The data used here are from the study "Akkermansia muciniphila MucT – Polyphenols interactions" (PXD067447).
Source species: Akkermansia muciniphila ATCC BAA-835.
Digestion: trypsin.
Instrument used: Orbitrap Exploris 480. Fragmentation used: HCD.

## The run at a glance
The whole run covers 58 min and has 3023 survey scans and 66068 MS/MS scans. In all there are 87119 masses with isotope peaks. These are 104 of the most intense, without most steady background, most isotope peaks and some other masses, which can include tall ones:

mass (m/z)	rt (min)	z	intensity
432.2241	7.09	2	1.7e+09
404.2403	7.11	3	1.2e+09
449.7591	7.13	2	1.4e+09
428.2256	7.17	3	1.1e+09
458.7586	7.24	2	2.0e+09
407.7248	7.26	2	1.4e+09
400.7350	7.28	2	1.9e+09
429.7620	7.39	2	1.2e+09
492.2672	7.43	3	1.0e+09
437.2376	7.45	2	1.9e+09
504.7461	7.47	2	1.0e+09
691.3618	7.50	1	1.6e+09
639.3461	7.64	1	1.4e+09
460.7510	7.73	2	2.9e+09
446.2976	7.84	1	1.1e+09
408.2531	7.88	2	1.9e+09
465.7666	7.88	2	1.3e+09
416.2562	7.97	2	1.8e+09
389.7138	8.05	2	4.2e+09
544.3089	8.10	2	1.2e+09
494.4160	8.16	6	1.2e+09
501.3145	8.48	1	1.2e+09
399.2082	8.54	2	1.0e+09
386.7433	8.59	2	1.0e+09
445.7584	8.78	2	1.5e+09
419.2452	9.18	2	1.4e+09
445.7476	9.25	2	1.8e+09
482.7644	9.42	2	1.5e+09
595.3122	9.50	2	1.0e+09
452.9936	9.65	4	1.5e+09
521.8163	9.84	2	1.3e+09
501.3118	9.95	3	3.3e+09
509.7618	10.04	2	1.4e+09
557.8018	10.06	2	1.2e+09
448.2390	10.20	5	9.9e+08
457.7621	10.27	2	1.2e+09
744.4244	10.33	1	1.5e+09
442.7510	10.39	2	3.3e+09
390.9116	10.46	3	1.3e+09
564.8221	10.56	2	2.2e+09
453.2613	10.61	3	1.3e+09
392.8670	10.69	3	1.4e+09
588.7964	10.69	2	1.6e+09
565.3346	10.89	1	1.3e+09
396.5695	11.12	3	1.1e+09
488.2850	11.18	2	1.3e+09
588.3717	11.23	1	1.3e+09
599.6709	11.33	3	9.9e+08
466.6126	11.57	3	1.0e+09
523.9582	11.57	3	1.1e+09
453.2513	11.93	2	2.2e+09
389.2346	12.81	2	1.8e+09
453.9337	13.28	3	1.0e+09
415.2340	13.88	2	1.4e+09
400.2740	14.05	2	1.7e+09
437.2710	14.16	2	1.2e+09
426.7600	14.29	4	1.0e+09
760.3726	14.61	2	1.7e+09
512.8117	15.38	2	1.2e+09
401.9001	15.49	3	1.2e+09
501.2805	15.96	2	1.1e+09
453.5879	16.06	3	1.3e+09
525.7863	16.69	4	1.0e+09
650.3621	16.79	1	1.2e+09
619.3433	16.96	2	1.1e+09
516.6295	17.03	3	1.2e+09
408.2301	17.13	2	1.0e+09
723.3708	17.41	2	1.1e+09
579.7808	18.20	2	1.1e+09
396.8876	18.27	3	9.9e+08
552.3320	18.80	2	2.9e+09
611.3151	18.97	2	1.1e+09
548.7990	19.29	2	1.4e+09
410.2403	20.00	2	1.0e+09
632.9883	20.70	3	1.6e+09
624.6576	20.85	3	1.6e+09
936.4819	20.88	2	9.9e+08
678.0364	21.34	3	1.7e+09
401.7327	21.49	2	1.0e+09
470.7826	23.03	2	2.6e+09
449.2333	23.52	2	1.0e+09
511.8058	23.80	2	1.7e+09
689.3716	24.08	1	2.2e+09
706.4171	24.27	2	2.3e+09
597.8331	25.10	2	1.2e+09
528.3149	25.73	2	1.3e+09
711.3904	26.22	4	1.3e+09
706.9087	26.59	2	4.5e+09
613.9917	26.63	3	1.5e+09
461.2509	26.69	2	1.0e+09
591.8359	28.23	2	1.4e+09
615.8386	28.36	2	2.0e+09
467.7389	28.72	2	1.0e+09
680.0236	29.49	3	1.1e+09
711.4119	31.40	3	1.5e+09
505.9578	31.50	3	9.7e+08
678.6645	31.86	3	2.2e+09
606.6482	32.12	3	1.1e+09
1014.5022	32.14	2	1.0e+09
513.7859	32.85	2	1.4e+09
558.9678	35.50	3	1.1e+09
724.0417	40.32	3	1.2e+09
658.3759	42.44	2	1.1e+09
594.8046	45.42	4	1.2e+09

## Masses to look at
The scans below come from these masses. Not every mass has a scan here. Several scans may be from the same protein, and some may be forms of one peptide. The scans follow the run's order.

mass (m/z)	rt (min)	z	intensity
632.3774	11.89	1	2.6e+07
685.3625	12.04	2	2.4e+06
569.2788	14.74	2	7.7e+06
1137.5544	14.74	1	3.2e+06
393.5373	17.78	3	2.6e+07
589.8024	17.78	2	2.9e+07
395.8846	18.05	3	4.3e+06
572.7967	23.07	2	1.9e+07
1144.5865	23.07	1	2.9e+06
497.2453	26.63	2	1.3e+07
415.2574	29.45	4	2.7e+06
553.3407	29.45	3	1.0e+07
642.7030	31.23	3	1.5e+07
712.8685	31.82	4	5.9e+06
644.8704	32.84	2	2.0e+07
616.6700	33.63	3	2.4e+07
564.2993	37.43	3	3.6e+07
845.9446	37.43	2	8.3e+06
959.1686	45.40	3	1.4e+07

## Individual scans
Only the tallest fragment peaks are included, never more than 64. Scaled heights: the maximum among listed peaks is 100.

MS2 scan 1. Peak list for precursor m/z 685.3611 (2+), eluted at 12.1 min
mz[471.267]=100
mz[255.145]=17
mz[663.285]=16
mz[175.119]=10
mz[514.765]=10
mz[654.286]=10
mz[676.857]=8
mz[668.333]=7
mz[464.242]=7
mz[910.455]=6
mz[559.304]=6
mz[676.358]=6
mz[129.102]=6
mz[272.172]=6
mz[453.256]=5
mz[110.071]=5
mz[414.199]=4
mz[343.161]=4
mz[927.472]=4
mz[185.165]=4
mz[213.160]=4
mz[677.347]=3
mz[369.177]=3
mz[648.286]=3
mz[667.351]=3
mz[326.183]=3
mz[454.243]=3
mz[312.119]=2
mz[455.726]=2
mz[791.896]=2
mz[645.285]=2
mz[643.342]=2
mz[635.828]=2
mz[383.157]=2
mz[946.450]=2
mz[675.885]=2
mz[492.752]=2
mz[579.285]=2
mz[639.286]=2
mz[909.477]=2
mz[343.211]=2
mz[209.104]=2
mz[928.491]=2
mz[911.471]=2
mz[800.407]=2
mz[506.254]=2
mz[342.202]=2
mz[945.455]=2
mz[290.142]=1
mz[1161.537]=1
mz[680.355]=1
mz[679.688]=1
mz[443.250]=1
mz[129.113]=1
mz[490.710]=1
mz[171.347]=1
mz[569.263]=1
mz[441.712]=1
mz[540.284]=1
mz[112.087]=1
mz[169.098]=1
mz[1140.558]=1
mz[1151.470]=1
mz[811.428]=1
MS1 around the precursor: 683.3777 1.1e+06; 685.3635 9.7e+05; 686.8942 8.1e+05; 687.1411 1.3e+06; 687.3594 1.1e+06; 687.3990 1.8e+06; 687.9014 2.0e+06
First choice: VLETPGVDNRNR
Estimated confidence: near certain
Source protein: Tetratricopeptide TPR_2 repeat protein (Amuc_1240, B2URI0)
Annotated peaks: 112.09 [R-NH3 immonium]; 129.11 [R immonium]; 175.12 [y1]; 185.17 [a2]; 213.16 [b2]; 342.20 [b3]; 369.18 [int(PGVD)]; 443.25 [b4]; 455.73 [y8-NH3++]; 464.24 [y8++]; 506.25 [y9-NH3++]; 514.77 [y9++]; 559.30 [y4]; 579.29 [y10++]; 635.83 [y11++]; 676.36 [precursor-H2O++]; 676.86 [precursor-H2O++ 13C]; 910.46 [y8-NH3]; 927.47 [y8]

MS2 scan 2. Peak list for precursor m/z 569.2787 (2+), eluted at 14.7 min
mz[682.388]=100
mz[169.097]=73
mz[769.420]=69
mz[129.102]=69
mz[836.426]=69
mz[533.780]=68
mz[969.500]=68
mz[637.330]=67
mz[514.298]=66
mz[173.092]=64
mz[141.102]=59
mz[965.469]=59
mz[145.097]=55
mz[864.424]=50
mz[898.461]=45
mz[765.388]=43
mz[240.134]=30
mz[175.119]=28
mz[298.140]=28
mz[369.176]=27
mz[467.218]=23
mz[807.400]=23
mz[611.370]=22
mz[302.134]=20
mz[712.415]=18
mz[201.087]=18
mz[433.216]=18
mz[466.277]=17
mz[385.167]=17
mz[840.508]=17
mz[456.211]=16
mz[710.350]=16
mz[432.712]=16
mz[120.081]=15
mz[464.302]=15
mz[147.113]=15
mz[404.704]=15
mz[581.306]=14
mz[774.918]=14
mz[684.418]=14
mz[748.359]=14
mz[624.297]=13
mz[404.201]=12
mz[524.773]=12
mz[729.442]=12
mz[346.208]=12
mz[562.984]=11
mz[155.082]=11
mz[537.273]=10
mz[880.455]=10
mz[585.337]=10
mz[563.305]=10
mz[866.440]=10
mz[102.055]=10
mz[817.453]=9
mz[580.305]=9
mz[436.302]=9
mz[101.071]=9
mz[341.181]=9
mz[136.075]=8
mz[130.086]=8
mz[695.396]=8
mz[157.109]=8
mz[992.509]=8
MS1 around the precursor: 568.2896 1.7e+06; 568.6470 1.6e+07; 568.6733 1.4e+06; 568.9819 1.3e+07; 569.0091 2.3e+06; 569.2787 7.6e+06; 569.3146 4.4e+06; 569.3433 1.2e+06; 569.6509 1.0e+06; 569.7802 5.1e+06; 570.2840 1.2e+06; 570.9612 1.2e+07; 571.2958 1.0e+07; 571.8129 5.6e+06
First choice: TAEAQGLYER
Estimated confidence: near certain
Source protein: Tetratricopeptide TPR_2 repeat protein (Amuc_1240, B2URI0)
Annotated peaks: 101.07 [Q immonium]; 102.06 [E immonium]; 136.08 [Y immonium]; 145.10 [a2]; 155.08 [b2-H2O]; 157.11 [y1-H2O]; 173.09 [b2]; 175.12 [y1]; 302.13 [b3]; 580.31 [y4]; 637.33 [y5]; 748.36 [y6-NH3]; 765.39 [y6]; 836.43 [y7]; 965.47 [y8]
Likely co-fragmented peptide: RPPIFTKGPEDYKR (3+), giving 466.28 [y3]; 581.31 [y4]; 611.37 [b5]; 710.35 [y5]; 712.42 [b6]; 807.40 [y6]; 840.51 [b7]; 864.42 [y7]; 992.51 [y8]

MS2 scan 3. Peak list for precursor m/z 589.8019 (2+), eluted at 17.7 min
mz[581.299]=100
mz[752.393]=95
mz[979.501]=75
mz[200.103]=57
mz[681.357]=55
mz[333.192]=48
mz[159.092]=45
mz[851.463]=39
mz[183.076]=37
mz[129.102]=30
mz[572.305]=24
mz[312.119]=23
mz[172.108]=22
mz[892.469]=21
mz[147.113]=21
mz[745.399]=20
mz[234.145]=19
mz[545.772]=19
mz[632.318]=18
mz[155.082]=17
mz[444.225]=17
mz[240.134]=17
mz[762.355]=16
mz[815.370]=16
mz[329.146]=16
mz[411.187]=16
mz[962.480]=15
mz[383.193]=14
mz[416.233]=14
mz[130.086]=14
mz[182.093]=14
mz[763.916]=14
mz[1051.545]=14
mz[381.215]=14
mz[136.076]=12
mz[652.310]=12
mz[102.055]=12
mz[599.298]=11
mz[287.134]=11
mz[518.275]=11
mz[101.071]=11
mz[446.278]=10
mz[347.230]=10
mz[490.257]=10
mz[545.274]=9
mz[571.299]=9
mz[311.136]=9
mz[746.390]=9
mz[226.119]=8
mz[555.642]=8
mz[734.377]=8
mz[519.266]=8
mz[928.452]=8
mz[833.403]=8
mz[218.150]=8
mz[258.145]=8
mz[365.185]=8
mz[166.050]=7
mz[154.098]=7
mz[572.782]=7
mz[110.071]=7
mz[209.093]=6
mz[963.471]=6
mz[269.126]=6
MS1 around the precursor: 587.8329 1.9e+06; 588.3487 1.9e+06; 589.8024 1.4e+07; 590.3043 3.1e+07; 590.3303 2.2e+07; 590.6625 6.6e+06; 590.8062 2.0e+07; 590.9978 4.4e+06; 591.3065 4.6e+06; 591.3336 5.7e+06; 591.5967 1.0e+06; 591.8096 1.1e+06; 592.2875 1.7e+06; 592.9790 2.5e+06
First choice: AQSFLNHYAK
Estimated confidence: near certain
Source protein: Tetratricopeptide TPR_2 repeat protein (Amuc_1240, B2URI0)
Annotated peaks: 101.07 [Q immonium]; 110.07 [H immonium]; 129.10 [y1-H2O]; 130.09 [y1-NH3]; 136.08 [Y immonium]; 147.11 [y1]; 172.11 [a2]; 182.09 [b2-H2O]; 183.08 [b2-NH3]; 200.10 [b2]; 218.15 [y2]; 269.13 [b3-H2O]; 287.13 [b3]; 381.22 [y3]; 490.26 [y8++]; 518.28 [y4]; 545.27 [y9-H2O++]; 545.77 [y9-NH3++]; 632.32 [y5]; 745.40 [y6]; 892.47 [y7]; 962.48 [y8-NH3]; 979.50 [y8]
Likely co-fragmented peptide: QAEVAGNYLSK (2+), giving 234.15 [y2]; 329.15 [b3]; 347.23 [y3]; 681.36 [y6]; 752.39 [y7]; 851.46 [y8]; 1051.55 [y10]

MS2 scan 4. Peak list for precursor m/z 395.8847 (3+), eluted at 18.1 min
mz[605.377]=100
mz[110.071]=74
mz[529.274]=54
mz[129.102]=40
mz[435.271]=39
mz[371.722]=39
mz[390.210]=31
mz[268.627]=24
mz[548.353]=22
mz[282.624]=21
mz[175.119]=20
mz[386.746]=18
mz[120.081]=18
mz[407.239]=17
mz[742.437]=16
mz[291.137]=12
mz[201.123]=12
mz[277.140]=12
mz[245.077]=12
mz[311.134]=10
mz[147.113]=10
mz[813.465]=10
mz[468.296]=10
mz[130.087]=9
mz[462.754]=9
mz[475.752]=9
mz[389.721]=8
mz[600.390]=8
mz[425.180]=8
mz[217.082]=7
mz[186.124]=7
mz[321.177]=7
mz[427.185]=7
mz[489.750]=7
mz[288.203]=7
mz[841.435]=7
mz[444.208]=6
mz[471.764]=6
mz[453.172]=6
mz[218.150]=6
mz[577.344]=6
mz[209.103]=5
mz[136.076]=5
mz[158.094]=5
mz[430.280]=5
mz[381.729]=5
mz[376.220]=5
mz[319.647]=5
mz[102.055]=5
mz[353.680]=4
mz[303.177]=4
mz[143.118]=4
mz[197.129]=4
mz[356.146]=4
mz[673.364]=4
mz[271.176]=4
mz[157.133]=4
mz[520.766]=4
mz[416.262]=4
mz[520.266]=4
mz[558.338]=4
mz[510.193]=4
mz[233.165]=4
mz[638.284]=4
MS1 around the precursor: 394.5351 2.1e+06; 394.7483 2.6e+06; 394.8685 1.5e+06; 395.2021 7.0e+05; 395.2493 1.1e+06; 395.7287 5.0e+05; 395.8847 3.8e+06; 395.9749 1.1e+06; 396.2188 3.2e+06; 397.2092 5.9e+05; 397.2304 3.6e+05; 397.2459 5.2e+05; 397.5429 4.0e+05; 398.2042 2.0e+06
First choice: KDEAHGLFLR
Estimated confidence: near certain
Source protein: Tetratricopeptide TPR_2 repeat protein (Amuc_1240, B2URI0)
Annotated peaks: 102.06 [E immonium]; 110.07 [H immonium]; 120.08 [F immonium]; 158.09 [y1-NH3]; 175.12 [y1]; 209.10 [int(AH)]; 217.08 [int(DE-CO)]; 245.08 [int(DE)]; 271.18 [y2-NH3]; 282.62 [b5-NH3++]; 288.20 [y2]; 291.14 [b5++]; 311.13 [b6-NH3++]; 319.65 [b6++]; 356.15 [b3-NH3]; 371.72 [y6++]; 390.21 [precursor-NH3+++]; 407.24 [y7++]; 427.19 [b4-NH3]; 435.27 [y3]; 444.21 [b4]; 453.17 [int(DEAH)]; 462.75 [y8-H2O++]; 471.76 [y8++]; 520.27 [y9-H2O++]; 520.77 [y9-NH3++]; 529.27 [y9++]; 548.35 [y4]; 605.38 [y5]; 638.28 [b6]; 742.44 [y6]; 813.47 [y7]

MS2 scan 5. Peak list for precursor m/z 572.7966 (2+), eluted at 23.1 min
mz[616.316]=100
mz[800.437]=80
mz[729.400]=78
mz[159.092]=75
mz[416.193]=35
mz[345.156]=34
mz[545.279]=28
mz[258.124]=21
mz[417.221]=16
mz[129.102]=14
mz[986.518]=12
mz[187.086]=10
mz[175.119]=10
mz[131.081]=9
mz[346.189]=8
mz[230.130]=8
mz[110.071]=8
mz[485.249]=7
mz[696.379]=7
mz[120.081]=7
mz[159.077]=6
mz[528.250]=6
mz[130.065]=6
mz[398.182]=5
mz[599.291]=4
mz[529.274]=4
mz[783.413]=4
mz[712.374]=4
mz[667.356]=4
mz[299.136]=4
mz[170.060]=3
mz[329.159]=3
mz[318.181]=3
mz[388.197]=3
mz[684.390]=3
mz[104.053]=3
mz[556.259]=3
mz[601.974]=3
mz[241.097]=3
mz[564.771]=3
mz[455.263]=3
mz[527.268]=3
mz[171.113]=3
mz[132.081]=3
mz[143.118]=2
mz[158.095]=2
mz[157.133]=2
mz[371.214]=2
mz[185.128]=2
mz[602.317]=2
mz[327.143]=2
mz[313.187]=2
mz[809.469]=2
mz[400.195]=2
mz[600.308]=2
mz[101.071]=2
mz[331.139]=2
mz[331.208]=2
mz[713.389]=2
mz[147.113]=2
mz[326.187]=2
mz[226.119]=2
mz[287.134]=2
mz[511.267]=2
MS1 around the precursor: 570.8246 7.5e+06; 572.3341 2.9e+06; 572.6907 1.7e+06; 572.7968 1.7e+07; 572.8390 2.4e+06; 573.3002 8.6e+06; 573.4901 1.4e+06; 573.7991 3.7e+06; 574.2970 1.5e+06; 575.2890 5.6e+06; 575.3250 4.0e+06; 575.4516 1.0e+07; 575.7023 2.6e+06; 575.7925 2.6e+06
First choice: SAWAIAQAGNR
Estimated confidence: near certain
Source protein: Tetratricopeptide TPR_2 repeat protein (Amuc_1240, B2URI0)
Annotated peaks: 101.07 [Q immonium]; 131.08 [a2]; 157.13 [int(AI-CO)]; 158.10 [y1-NH3]; 159.08 [b2]; 159.09 [W immonium]; 175.12 [y1]; 185.13 [int(AI)]; 230.13 [int(AW-CO)]; 258.12 [int(AW)]; 313.19 [int(IAQ)]; 327.14 [b3-H2O]; 329.16 [y3-NH3]; 345.16 [b3]; 388.20 [a4]; 398.18 [b4-H2O]; 400.20 [y4-NH3]; 416.19 [b4]; 417.22 [y4]; 485.25 [y9-NH3++]; 511.27 [b5-H2O]; 528.25 [y5-NH3]; 529.27 [b5]; 545.28 [y5]; 599.29 [y6-NH3]; 616.32 [y6]; 712.37 [y7-NH3]; 729.40 [y7]; 783.41 [y8-NH3]; 800.44 [y8]; 986.52 [y9]

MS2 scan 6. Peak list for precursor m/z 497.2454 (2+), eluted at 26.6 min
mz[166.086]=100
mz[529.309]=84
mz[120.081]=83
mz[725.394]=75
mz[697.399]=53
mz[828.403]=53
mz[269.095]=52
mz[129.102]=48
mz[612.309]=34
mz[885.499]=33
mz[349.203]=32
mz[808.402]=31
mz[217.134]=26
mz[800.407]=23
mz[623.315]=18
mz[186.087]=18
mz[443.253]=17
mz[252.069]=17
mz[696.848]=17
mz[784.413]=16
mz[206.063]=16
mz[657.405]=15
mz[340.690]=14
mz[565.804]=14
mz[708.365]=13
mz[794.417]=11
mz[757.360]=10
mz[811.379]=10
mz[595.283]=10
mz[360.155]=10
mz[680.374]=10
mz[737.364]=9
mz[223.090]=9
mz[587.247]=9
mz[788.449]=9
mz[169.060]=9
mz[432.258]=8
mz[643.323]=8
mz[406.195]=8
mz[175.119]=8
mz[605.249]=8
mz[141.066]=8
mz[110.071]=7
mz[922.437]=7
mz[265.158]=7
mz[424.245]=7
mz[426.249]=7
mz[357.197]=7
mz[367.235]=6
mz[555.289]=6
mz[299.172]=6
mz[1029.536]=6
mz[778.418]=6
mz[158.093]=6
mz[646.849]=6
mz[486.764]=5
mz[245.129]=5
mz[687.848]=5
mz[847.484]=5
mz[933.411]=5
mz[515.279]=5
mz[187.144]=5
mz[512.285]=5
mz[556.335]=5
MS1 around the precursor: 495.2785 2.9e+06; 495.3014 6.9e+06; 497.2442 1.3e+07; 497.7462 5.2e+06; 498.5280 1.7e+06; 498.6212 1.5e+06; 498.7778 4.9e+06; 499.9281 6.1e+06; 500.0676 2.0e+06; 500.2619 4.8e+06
First choice: no peptide assigned

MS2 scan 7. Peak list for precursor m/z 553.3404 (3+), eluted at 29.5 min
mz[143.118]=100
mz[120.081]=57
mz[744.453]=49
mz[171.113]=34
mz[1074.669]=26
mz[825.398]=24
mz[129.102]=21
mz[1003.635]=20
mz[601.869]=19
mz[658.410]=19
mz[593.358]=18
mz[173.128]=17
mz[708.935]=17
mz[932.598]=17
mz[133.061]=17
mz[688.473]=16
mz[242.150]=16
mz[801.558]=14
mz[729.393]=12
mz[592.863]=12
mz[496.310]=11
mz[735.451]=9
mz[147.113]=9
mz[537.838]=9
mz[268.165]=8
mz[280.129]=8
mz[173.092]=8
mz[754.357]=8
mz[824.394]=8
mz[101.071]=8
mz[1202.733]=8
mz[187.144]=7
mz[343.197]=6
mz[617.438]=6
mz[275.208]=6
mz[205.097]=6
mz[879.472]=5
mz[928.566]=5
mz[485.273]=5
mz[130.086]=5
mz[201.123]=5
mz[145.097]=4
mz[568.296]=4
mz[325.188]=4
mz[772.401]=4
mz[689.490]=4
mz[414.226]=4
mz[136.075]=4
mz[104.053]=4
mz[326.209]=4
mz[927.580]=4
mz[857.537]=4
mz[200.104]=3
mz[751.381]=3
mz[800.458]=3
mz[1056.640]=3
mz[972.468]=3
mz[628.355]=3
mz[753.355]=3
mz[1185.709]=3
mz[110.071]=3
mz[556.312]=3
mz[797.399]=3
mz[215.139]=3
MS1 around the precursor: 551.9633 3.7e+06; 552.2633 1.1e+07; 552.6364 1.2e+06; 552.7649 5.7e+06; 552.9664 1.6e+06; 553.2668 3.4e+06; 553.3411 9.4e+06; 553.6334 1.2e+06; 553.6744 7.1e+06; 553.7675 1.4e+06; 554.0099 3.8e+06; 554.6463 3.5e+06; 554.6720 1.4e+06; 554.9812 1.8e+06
First choice: GIATLQAAMLATKLKK
Estimated confidence: near certain
Source protein: Tetratricopeptide TPR_2 repeat protein (Amuc_1240, B2URI0)
Annotated peaks: 101.07 [Q immonium]; 104.05 [M immonium]; 129.10 [y1-H2O]; 130.09 [y1-NH3]; 143.12 [a2]; 145.10 [int(AT-CO)]; 147.11 [y1]; 171.11 [b2]; 173.09 [int(AT)]; 187.14 [int(TL-CO)]; 200.10 [int(QA)]; 215.14 [int(TL)]; 242.15 [b3]; 275.21 [y2]; 325.19 [b4-H2O]; 343.20 [b4]; 537.84 [y10++]; 592.86 [y11-H2O++]; 593.36 [y11-NH3++]; 601.87 [y11++]; 617.44 [y5]; 658.41 [y12++]; 688.47 [y6]; 708.94 [y13++]; 735.45 [y14-H2O++]; 744.45 [y14++]; 801.56 [y7]; 932.60 [y8]; 1003.64 [y9]; 1074.67 [y10]; 1185.71 [y11-NH3]; 1202.73 [y11]

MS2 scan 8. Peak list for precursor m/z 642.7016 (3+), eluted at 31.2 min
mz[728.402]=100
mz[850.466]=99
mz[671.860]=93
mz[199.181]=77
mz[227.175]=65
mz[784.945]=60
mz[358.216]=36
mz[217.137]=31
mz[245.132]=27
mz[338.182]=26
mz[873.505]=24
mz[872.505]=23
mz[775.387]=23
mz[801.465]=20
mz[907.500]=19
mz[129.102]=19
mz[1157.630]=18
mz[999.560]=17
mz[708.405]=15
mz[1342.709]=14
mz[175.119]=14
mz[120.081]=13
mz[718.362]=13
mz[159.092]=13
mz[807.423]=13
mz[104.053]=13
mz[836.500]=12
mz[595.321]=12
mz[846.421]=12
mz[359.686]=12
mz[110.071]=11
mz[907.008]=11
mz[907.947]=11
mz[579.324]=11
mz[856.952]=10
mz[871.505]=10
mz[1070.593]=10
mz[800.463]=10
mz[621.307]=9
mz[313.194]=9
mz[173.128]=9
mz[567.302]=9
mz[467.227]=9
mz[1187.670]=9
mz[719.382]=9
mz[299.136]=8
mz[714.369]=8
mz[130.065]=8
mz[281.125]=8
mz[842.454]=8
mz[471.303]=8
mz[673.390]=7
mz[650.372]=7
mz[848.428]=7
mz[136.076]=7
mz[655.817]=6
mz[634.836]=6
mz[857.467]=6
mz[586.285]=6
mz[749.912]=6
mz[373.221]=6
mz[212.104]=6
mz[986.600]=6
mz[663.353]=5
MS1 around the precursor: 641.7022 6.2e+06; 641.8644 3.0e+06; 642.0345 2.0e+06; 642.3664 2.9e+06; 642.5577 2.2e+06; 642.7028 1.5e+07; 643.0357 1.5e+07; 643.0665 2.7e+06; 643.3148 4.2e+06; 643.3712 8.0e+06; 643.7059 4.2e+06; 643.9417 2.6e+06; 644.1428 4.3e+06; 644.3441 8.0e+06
First choice: LLMLLGQSAYKLKEYR
Estimated confidence: near certain
Source protein: Tetratricopeptide TPR_2 repeat protein (Amuc_1240, B2URI0)
Annotated peaks: 104.05 [M immonium]; 136.08 [Y immonium]; 175.12 [y1]; 199.18 [a2]; 217.14 [int(LM-CO)]; 227.18 [b2]; 245.13 [int(LM)]; 338.18 [y2]; 358.22 [b3]; 467.23 [y3]; 471.30 [b4]; 579.32 [y9++]; 595.32 [y4]; 634.84 [y10-NH3++]; 663.35 [y11-NH3++]; 671.86 [y11++]; 708.41 [y5]; 728.40 [y12++]; 784.95 [y13++]; 836.50 [y6]; 850.47 [y14++]; 907.01 [y15++]; 999.56 [y7]; 1070.59 [y8]; 1157.63 [y9]; 1342.71 [y11]
Likely co-fragmented peptide: NKNHPCVIMWSLGNEAGPGQNFR (4+), giving 621.31 [y5]; 718.36 [y6]; 775.39 [y7]; 846.42 [y8]

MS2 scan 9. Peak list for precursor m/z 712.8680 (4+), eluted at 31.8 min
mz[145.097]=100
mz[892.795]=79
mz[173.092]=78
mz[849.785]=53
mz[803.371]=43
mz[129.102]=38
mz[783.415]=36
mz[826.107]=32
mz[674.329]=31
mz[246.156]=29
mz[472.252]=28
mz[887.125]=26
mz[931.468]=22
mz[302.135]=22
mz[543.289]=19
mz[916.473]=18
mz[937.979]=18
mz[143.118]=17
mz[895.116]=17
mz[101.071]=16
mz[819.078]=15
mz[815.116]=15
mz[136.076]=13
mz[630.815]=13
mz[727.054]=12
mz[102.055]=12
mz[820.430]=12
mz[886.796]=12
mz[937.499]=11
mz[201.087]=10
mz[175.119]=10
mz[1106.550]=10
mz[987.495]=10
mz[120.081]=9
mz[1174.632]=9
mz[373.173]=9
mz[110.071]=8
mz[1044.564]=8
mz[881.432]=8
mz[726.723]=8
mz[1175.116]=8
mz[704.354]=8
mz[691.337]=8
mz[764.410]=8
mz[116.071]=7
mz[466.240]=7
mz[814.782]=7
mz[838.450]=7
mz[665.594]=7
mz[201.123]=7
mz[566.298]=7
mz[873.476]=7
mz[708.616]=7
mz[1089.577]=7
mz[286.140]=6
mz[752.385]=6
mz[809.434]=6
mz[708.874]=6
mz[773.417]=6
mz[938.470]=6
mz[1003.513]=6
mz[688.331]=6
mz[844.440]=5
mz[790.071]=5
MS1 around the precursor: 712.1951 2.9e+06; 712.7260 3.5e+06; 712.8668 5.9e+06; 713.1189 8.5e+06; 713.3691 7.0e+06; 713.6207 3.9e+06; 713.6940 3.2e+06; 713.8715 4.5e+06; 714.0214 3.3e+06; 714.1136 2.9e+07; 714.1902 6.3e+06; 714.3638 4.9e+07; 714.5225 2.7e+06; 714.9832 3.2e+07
Compared with scan 2, the neutral mass is about 1710.90 Da heavier. Recurring here: scan 2's b2, b3 and y1.
First choice: TAEAQGLYERLLKDESLKEMAPEAR
Estimated confidence: near certain
Source protein: Tetratricopeptide TPR_2 repeat protein (Amuc_1240, B2URI0)
Annotated peaks: 101.07 [Q immonium]; 102.06 [E immonium]; 136.08 [Y immonium]; 145.10 [a2]; 173.09 [b2]; 175.12 [y1]; 201.09 [int(AE)]; 201.12 [int(SL)]; 246.16 [y2]; 302.14 [b3]; 373.17 [b4]; 466.24 [y8++]; 472.25 [y4]; 543.29 [y5]; 566.30 [y10++]; 630.82 [y11++]; 674.33 [y6]; 688.33 [y12++]; 708.62 [precursor-NH3++++]; 708.87 [precursor-NH3++++ 13C]; 752.39 [y13++]; 764.41 [y19+++]; 783.42 [y20+++]; 803.37 [y7]; 826.11 [y21+++]; 849.79 [y22+++]; 892.80 [y23+++]; 916.47 [y24+++]; 931.47 [y8]; 1044.56 [y9]; 1089.58 [y18++]; 1174.63 [y20++]

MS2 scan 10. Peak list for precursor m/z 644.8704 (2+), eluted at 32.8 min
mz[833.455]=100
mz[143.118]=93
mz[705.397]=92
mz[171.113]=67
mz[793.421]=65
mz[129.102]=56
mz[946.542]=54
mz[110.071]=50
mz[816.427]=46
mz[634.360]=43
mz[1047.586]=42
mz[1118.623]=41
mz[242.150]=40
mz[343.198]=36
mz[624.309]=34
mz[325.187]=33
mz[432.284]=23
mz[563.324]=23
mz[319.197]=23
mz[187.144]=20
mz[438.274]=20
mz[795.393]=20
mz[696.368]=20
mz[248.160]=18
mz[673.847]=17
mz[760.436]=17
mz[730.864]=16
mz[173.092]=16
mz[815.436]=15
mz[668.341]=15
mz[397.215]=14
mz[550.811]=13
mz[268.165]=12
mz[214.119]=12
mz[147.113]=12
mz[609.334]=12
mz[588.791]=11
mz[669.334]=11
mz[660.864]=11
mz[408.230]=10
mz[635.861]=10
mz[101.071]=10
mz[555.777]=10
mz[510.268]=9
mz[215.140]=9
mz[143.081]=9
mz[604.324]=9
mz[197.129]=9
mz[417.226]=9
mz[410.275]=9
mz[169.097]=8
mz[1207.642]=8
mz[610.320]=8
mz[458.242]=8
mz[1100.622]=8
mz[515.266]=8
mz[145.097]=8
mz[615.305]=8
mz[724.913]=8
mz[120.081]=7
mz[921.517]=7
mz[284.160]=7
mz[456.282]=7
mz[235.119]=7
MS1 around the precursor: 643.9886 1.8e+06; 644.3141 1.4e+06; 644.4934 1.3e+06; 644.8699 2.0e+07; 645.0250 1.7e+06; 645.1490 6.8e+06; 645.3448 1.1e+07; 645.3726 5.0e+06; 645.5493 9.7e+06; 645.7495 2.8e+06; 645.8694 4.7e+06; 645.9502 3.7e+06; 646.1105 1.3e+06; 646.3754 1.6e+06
Compared with scan 7, the neutral mass is about 369.27 Da lighter. The peaks in common include that scan's b2, b3, b4 and y1. Shifted by that mass: that scan's y5 to 248.16 (y2 here), y6 to 319.20 (y3 here), y7 to 432.28 (y4 here), y8 to 563.32 (y5 here), y9 to 634.36 (y6 here).
First choice: GIATLQAAMLATK
Estimated confidence: near certain
Source protein: Tetratricopeptide TPR_2 repeat protein (Amuc_1240, B2URI0)
Annotated peaks: 101.07 [Q immonium]; 129.10 [y1-H2O]; 143.08 [int(AA)]; 143.12 [a2]; 145.10 [int(AT-CO)]; 147.11 [y1]; 171.11 [b2]; 173.09 [int(AT)]; 187.14 [int(TL-CO)]; 197.13 [int(TL-H2O)]; 215.14 [int(TL)]; 242.15 [b3]; 248.16 [y2]; 319.20 [y3]; 325.19 [b4-H2O]; 343.20 [b4]; 408.23 [y8-H2O++]; 432.28 [y4]; 438.27 [b5-H2O]; 456.28 [b5]; 550.81 [y11-H2O++]; 563.32 [y5]; 634.36 [y6]; 635.86 [precursor-H2O++]; 705.40 [y7]; 815.44 [y8-H2O]; 816.43 [y8-NH3]; 833.46 [y8]; 946.54 [y9]; 1047.59 [y10]; 1100.62 [y11-H2O]; 1118.62 [y11]
Likely co-fragmented peptide: HPDRKQAVEDAVNEIAKITGQKPSVTYAR (5+), giving 235.12 [b2]; 510.27 [y4]; 609.33 [y5]; 696.37 [y6]; 793.42 [y7]; 921.52 [y8]; 1207.64 [y11]

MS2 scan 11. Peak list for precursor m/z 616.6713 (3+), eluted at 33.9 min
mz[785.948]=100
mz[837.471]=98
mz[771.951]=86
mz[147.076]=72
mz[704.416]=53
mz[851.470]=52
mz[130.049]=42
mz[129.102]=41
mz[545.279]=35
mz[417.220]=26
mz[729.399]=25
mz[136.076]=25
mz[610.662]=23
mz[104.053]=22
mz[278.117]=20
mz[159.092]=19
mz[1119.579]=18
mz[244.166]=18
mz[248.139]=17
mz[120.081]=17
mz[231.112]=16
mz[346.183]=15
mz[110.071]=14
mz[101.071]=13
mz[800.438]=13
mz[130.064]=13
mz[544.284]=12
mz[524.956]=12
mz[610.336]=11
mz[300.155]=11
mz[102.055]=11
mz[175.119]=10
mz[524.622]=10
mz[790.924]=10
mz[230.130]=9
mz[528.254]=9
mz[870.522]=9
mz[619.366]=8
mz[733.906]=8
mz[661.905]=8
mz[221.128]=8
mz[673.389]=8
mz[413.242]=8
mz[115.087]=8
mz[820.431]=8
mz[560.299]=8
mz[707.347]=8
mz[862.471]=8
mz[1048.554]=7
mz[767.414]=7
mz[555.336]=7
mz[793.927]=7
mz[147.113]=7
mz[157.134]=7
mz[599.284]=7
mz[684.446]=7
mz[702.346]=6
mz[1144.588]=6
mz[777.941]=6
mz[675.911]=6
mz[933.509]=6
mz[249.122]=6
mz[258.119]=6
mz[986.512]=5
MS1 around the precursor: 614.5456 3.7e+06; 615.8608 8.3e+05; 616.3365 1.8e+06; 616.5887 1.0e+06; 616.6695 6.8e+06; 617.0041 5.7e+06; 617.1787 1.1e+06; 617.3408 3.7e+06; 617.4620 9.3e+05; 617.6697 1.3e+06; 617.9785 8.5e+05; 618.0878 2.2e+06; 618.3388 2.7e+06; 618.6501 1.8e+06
Compared with scan 5, the neutral mass is about 703.41 Da heavier. The peaks in common include that scan's y1, y4, y5, y7, y8 and y9. Shifted by that mass: scan 5's b2 to 862.47 (b8 here), b3 to 1048.55 (b9 here).
First choice: ADILYKSAWAIAQAGNR
Estimated confidence: very likely
Source protein: Tetratricopeptide TPR_2 repeat protein (Amuc_1240, B2URI0)
Annotated peaks: 101.07 [Q immonium]; 136.08 [Y immonium]; 159.09 [W immonium]; 175.12 [y1]; 300.16 [b3]; 346.18 [y3]; 413.24 [b4]; 417.22 [y4]; 528.25 [y5-NH3]; 545.28 [y5]; 560.30 [b10++]; 599.28 [y6-NH3]; 610.66 [precursor-H2O+++]; 729.40 [y7]; 800.44 [y8]; 862.47 [b8]; 986.51 [y9]; 1048.55 [b9]; 1119.58 [b10]; 1144.59 [y11]

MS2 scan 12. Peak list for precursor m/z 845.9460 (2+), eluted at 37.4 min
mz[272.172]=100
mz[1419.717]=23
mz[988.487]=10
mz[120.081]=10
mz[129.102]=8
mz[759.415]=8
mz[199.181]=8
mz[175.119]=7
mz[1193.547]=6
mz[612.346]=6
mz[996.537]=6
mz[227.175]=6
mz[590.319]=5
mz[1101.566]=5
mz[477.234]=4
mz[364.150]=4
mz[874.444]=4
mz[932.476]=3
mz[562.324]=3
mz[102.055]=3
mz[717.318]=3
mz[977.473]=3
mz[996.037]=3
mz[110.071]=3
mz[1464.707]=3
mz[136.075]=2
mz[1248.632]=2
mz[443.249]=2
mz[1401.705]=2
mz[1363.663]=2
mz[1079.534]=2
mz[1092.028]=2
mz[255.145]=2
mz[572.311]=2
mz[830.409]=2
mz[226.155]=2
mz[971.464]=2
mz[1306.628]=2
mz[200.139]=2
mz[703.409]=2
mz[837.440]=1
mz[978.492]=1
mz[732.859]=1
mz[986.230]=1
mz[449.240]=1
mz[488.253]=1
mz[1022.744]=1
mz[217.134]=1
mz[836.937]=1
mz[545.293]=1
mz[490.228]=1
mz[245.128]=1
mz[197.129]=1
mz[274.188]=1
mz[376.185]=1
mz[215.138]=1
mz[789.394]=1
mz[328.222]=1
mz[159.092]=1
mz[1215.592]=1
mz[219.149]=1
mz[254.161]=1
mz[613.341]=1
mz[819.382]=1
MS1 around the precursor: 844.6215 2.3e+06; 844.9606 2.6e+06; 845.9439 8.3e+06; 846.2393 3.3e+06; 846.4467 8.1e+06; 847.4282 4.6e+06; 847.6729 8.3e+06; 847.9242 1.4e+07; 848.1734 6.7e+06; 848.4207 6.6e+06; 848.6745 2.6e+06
First choice: LLTDFINDFPKDPR
Estimated confidence: near certain
Source protein: Tetratricopeptide TPR_2 repeat protein (Amuc_1240, B2URI0)
Annotated peaks: 120.08 [F immonium]; 175.12 [y1]; 197.13 [int(LT-H2O)]; 199.18 [a2]; 215.14 [int(LT)]; 217.13 [int(FP-CO)]; 226.16 [int(PK)]; 227.18 [b2]; 245.13 [int(FP)]; 254.16 [y2-H2O]; 255.15 [y2-NH3]; 272.17 [y2]; 328.22 [b3]; 364.15 [int(TDF)]; 376.19 [int(DFI)]; 443.25 [b4]; 477.23 [int(LTDF)]; 488.25 [int(DFPK)]; 490.23 [int(DFIN)]; 562.32 [a5]; 572.31 [b5-H2O]; 590.32 [b5]; 612.35 [y5]; 703.41 [b6]; 732.86 [y12++]; 759.42 [y6]; 789.39 [y13++]; 836.94 [precursor-H2O++]; 837.44 [precursor-NH3++]; 874.44 [y7]; 932.48 [b8]; 971.46 [y8-NH3]; 988.49 [y8]; 1079.53 [b9]; 1101.57 [y9]; 1248.63 [y10]; 1363.66 [y11]; 1401.71 [b12-H2O]; 1419.72 [b12]; 1464.71 [y12]

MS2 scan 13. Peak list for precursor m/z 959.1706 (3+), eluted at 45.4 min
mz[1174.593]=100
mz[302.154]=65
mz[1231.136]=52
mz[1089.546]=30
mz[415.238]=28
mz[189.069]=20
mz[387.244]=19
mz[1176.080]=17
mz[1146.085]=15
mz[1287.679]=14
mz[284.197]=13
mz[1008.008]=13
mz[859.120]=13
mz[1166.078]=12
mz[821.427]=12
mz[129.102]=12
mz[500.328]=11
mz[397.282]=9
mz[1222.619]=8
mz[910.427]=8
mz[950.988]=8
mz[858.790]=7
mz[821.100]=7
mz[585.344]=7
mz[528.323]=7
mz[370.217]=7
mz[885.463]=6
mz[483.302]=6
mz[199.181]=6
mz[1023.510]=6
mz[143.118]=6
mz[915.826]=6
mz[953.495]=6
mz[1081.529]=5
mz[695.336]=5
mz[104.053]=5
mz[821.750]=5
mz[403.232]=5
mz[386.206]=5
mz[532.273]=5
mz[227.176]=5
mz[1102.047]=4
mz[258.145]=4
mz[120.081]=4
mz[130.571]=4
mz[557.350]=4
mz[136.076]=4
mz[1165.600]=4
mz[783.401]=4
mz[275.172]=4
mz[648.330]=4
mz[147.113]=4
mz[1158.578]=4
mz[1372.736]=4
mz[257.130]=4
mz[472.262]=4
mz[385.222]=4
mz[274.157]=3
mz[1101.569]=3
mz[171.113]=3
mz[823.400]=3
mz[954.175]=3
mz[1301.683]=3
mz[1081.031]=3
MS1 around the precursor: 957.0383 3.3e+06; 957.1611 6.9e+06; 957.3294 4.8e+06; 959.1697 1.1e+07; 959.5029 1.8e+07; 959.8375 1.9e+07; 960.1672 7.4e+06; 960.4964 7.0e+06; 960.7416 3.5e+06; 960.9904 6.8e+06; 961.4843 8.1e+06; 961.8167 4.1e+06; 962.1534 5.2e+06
First choice: MGLLLGLYNMGKYREILSQYEQQK
Estimated confidence: near certain
Source protein: Tetratricopeptide TPR_2 repeat protein (Amuc_1240, B2URI0)
Annotated peaks: 104.05 [M immonium]; 129.10 [y1-H2O]; 136.08 [Y immonium]; 143.12 [int(GL-CO)]; 147.11 [y1]; 171.11 [int(GL)]; 189.07 [b2]; 199.18 [int(LL-CO)]; 227.18 [int(LL)]; 258.15 [y2-NH3]; 274.16 [a3]; 275.17 [y2]; 284.20 [int(GLL)]; 302.15 [b3]; 385.22 [y3-H2O]; 386.21 [y3-NH3]; 387.24 [a4]; 397.28 [int(GLLL)]; 403.23 [y3]; 415.24 [b4]; 500.33 [a5]; 528.32 [b5]; 532.27 [y4]; 557.35 [a6]; 585.34 [b6]; 695.34 [y5]; 823.40 [y6]; 858.79 [y21+++]; 859.12 [y21+++ 13C]; 885.46 [y14++]; 910.43 [y7]; 950.99 [y15++]; 953.50 [precursor-NH3+++]; 1008.01 [y16++]; 1023.51 [y8]; 1081.03 [y17-NH3++]; 1081.53 [y17-NH3++ 13C]; 1089.55 [y17++]; 1146.09 [y18++]; 1165.60 [y19-H2O++]; 1166.08 [y19-NH3++]; 1174.59 [y19++]; 1222.62 [y20-NH3++]; 1231.14 [y20++]; 1287.68 [y21++]; 1372.74 [y23++]

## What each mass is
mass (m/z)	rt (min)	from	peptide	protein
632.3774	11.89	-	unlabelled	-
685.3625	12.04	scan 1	VLETPGVDNRNR	Tetratricopeptide TPR_2 repeat protein (B2URI0)
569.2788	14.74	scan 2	TAEAQGLYER	Tetratricopeptide TPR_2 repeat protein (B2URI0)
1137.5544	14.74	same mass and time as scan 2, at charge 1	TAEAQGLYER	Tetratricopeptide TPR_2 repeat protein (B2URI0)
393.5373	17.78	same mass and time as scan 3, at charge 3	AQSFLNHYAK	Tetratricopeptide TPR_2 repeat protein (B2URI0)
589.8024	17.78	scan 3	AQSFLNHYAK	Tetratricopeptide TPR_2 repeat protein (B2URI0)
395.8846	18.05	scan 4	KDEAHGLFLR	Tetratricopeptide TPR_2 repeat protein (B2URI0)
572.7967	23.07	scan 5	SAWAIAQAGNR	Tetratricopeptide TPR_2 repeat protein (B2URI0)
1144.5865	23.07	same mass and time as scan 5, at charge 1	SAWAIAQAGNR	Tetratricopeptide TPR_2 repeat protein (B2URI0)
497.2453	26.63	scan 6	unlabelled	-
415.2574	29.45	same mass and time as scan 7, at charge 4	GIATLQAAMLATKLKK	Tetratricopeptide TPR_2 repeat protein (B2URI0)
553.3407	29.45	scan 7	GIATLQAAMLATKLKK	Tetratricopeptide TPR_2 repeat protein (B2URI0)
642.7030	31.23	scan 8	LLMLLGQSAYKLKEYR	Tetratricopeptide TPR_2 repeat protein (B2URI0)
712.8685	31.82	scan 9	TAEAQGLYERLLKDESLKEMAPEAR	Tetratricopeptide TPR_2 repeat protein (B2URI0)
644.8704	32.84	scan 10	GIATLQAAMLATK	Tetratricopeptide TPR_2 repeat protein (B2URI0)
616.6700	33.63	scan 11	ADILYKSAWAIAQAGNR	Tetratricopeptide TPR_2 repeat protein (B2URI0)
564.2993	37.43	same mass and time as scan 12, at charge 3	LLTDFINDFPKDPR	Tetratricopeptide TPR_2 repeat protein (B2URI0)
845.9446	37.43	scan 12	LLTDFINDFPKDPR	Tetratricopeptide TPR_2 repeat protein (B2URI0)
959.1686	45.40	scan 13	MGLLLGLYNMGKYREILSQYEQQK	Tetratricopeptide TPR_2 repeat protein (B2URI0)

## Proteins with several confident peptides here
- Scans 1, 2, 3, 4, 5, 7, 8, 9, 10, 11, 12 and 13: 12 peptides of Tetratricopeptide TPR_2 repeat protein (Amuc_1240, B2URI0). These scans cover residues 92-101, 213-289, 302-317, 359-368, 413-429 and 435-448 of its 795 residues.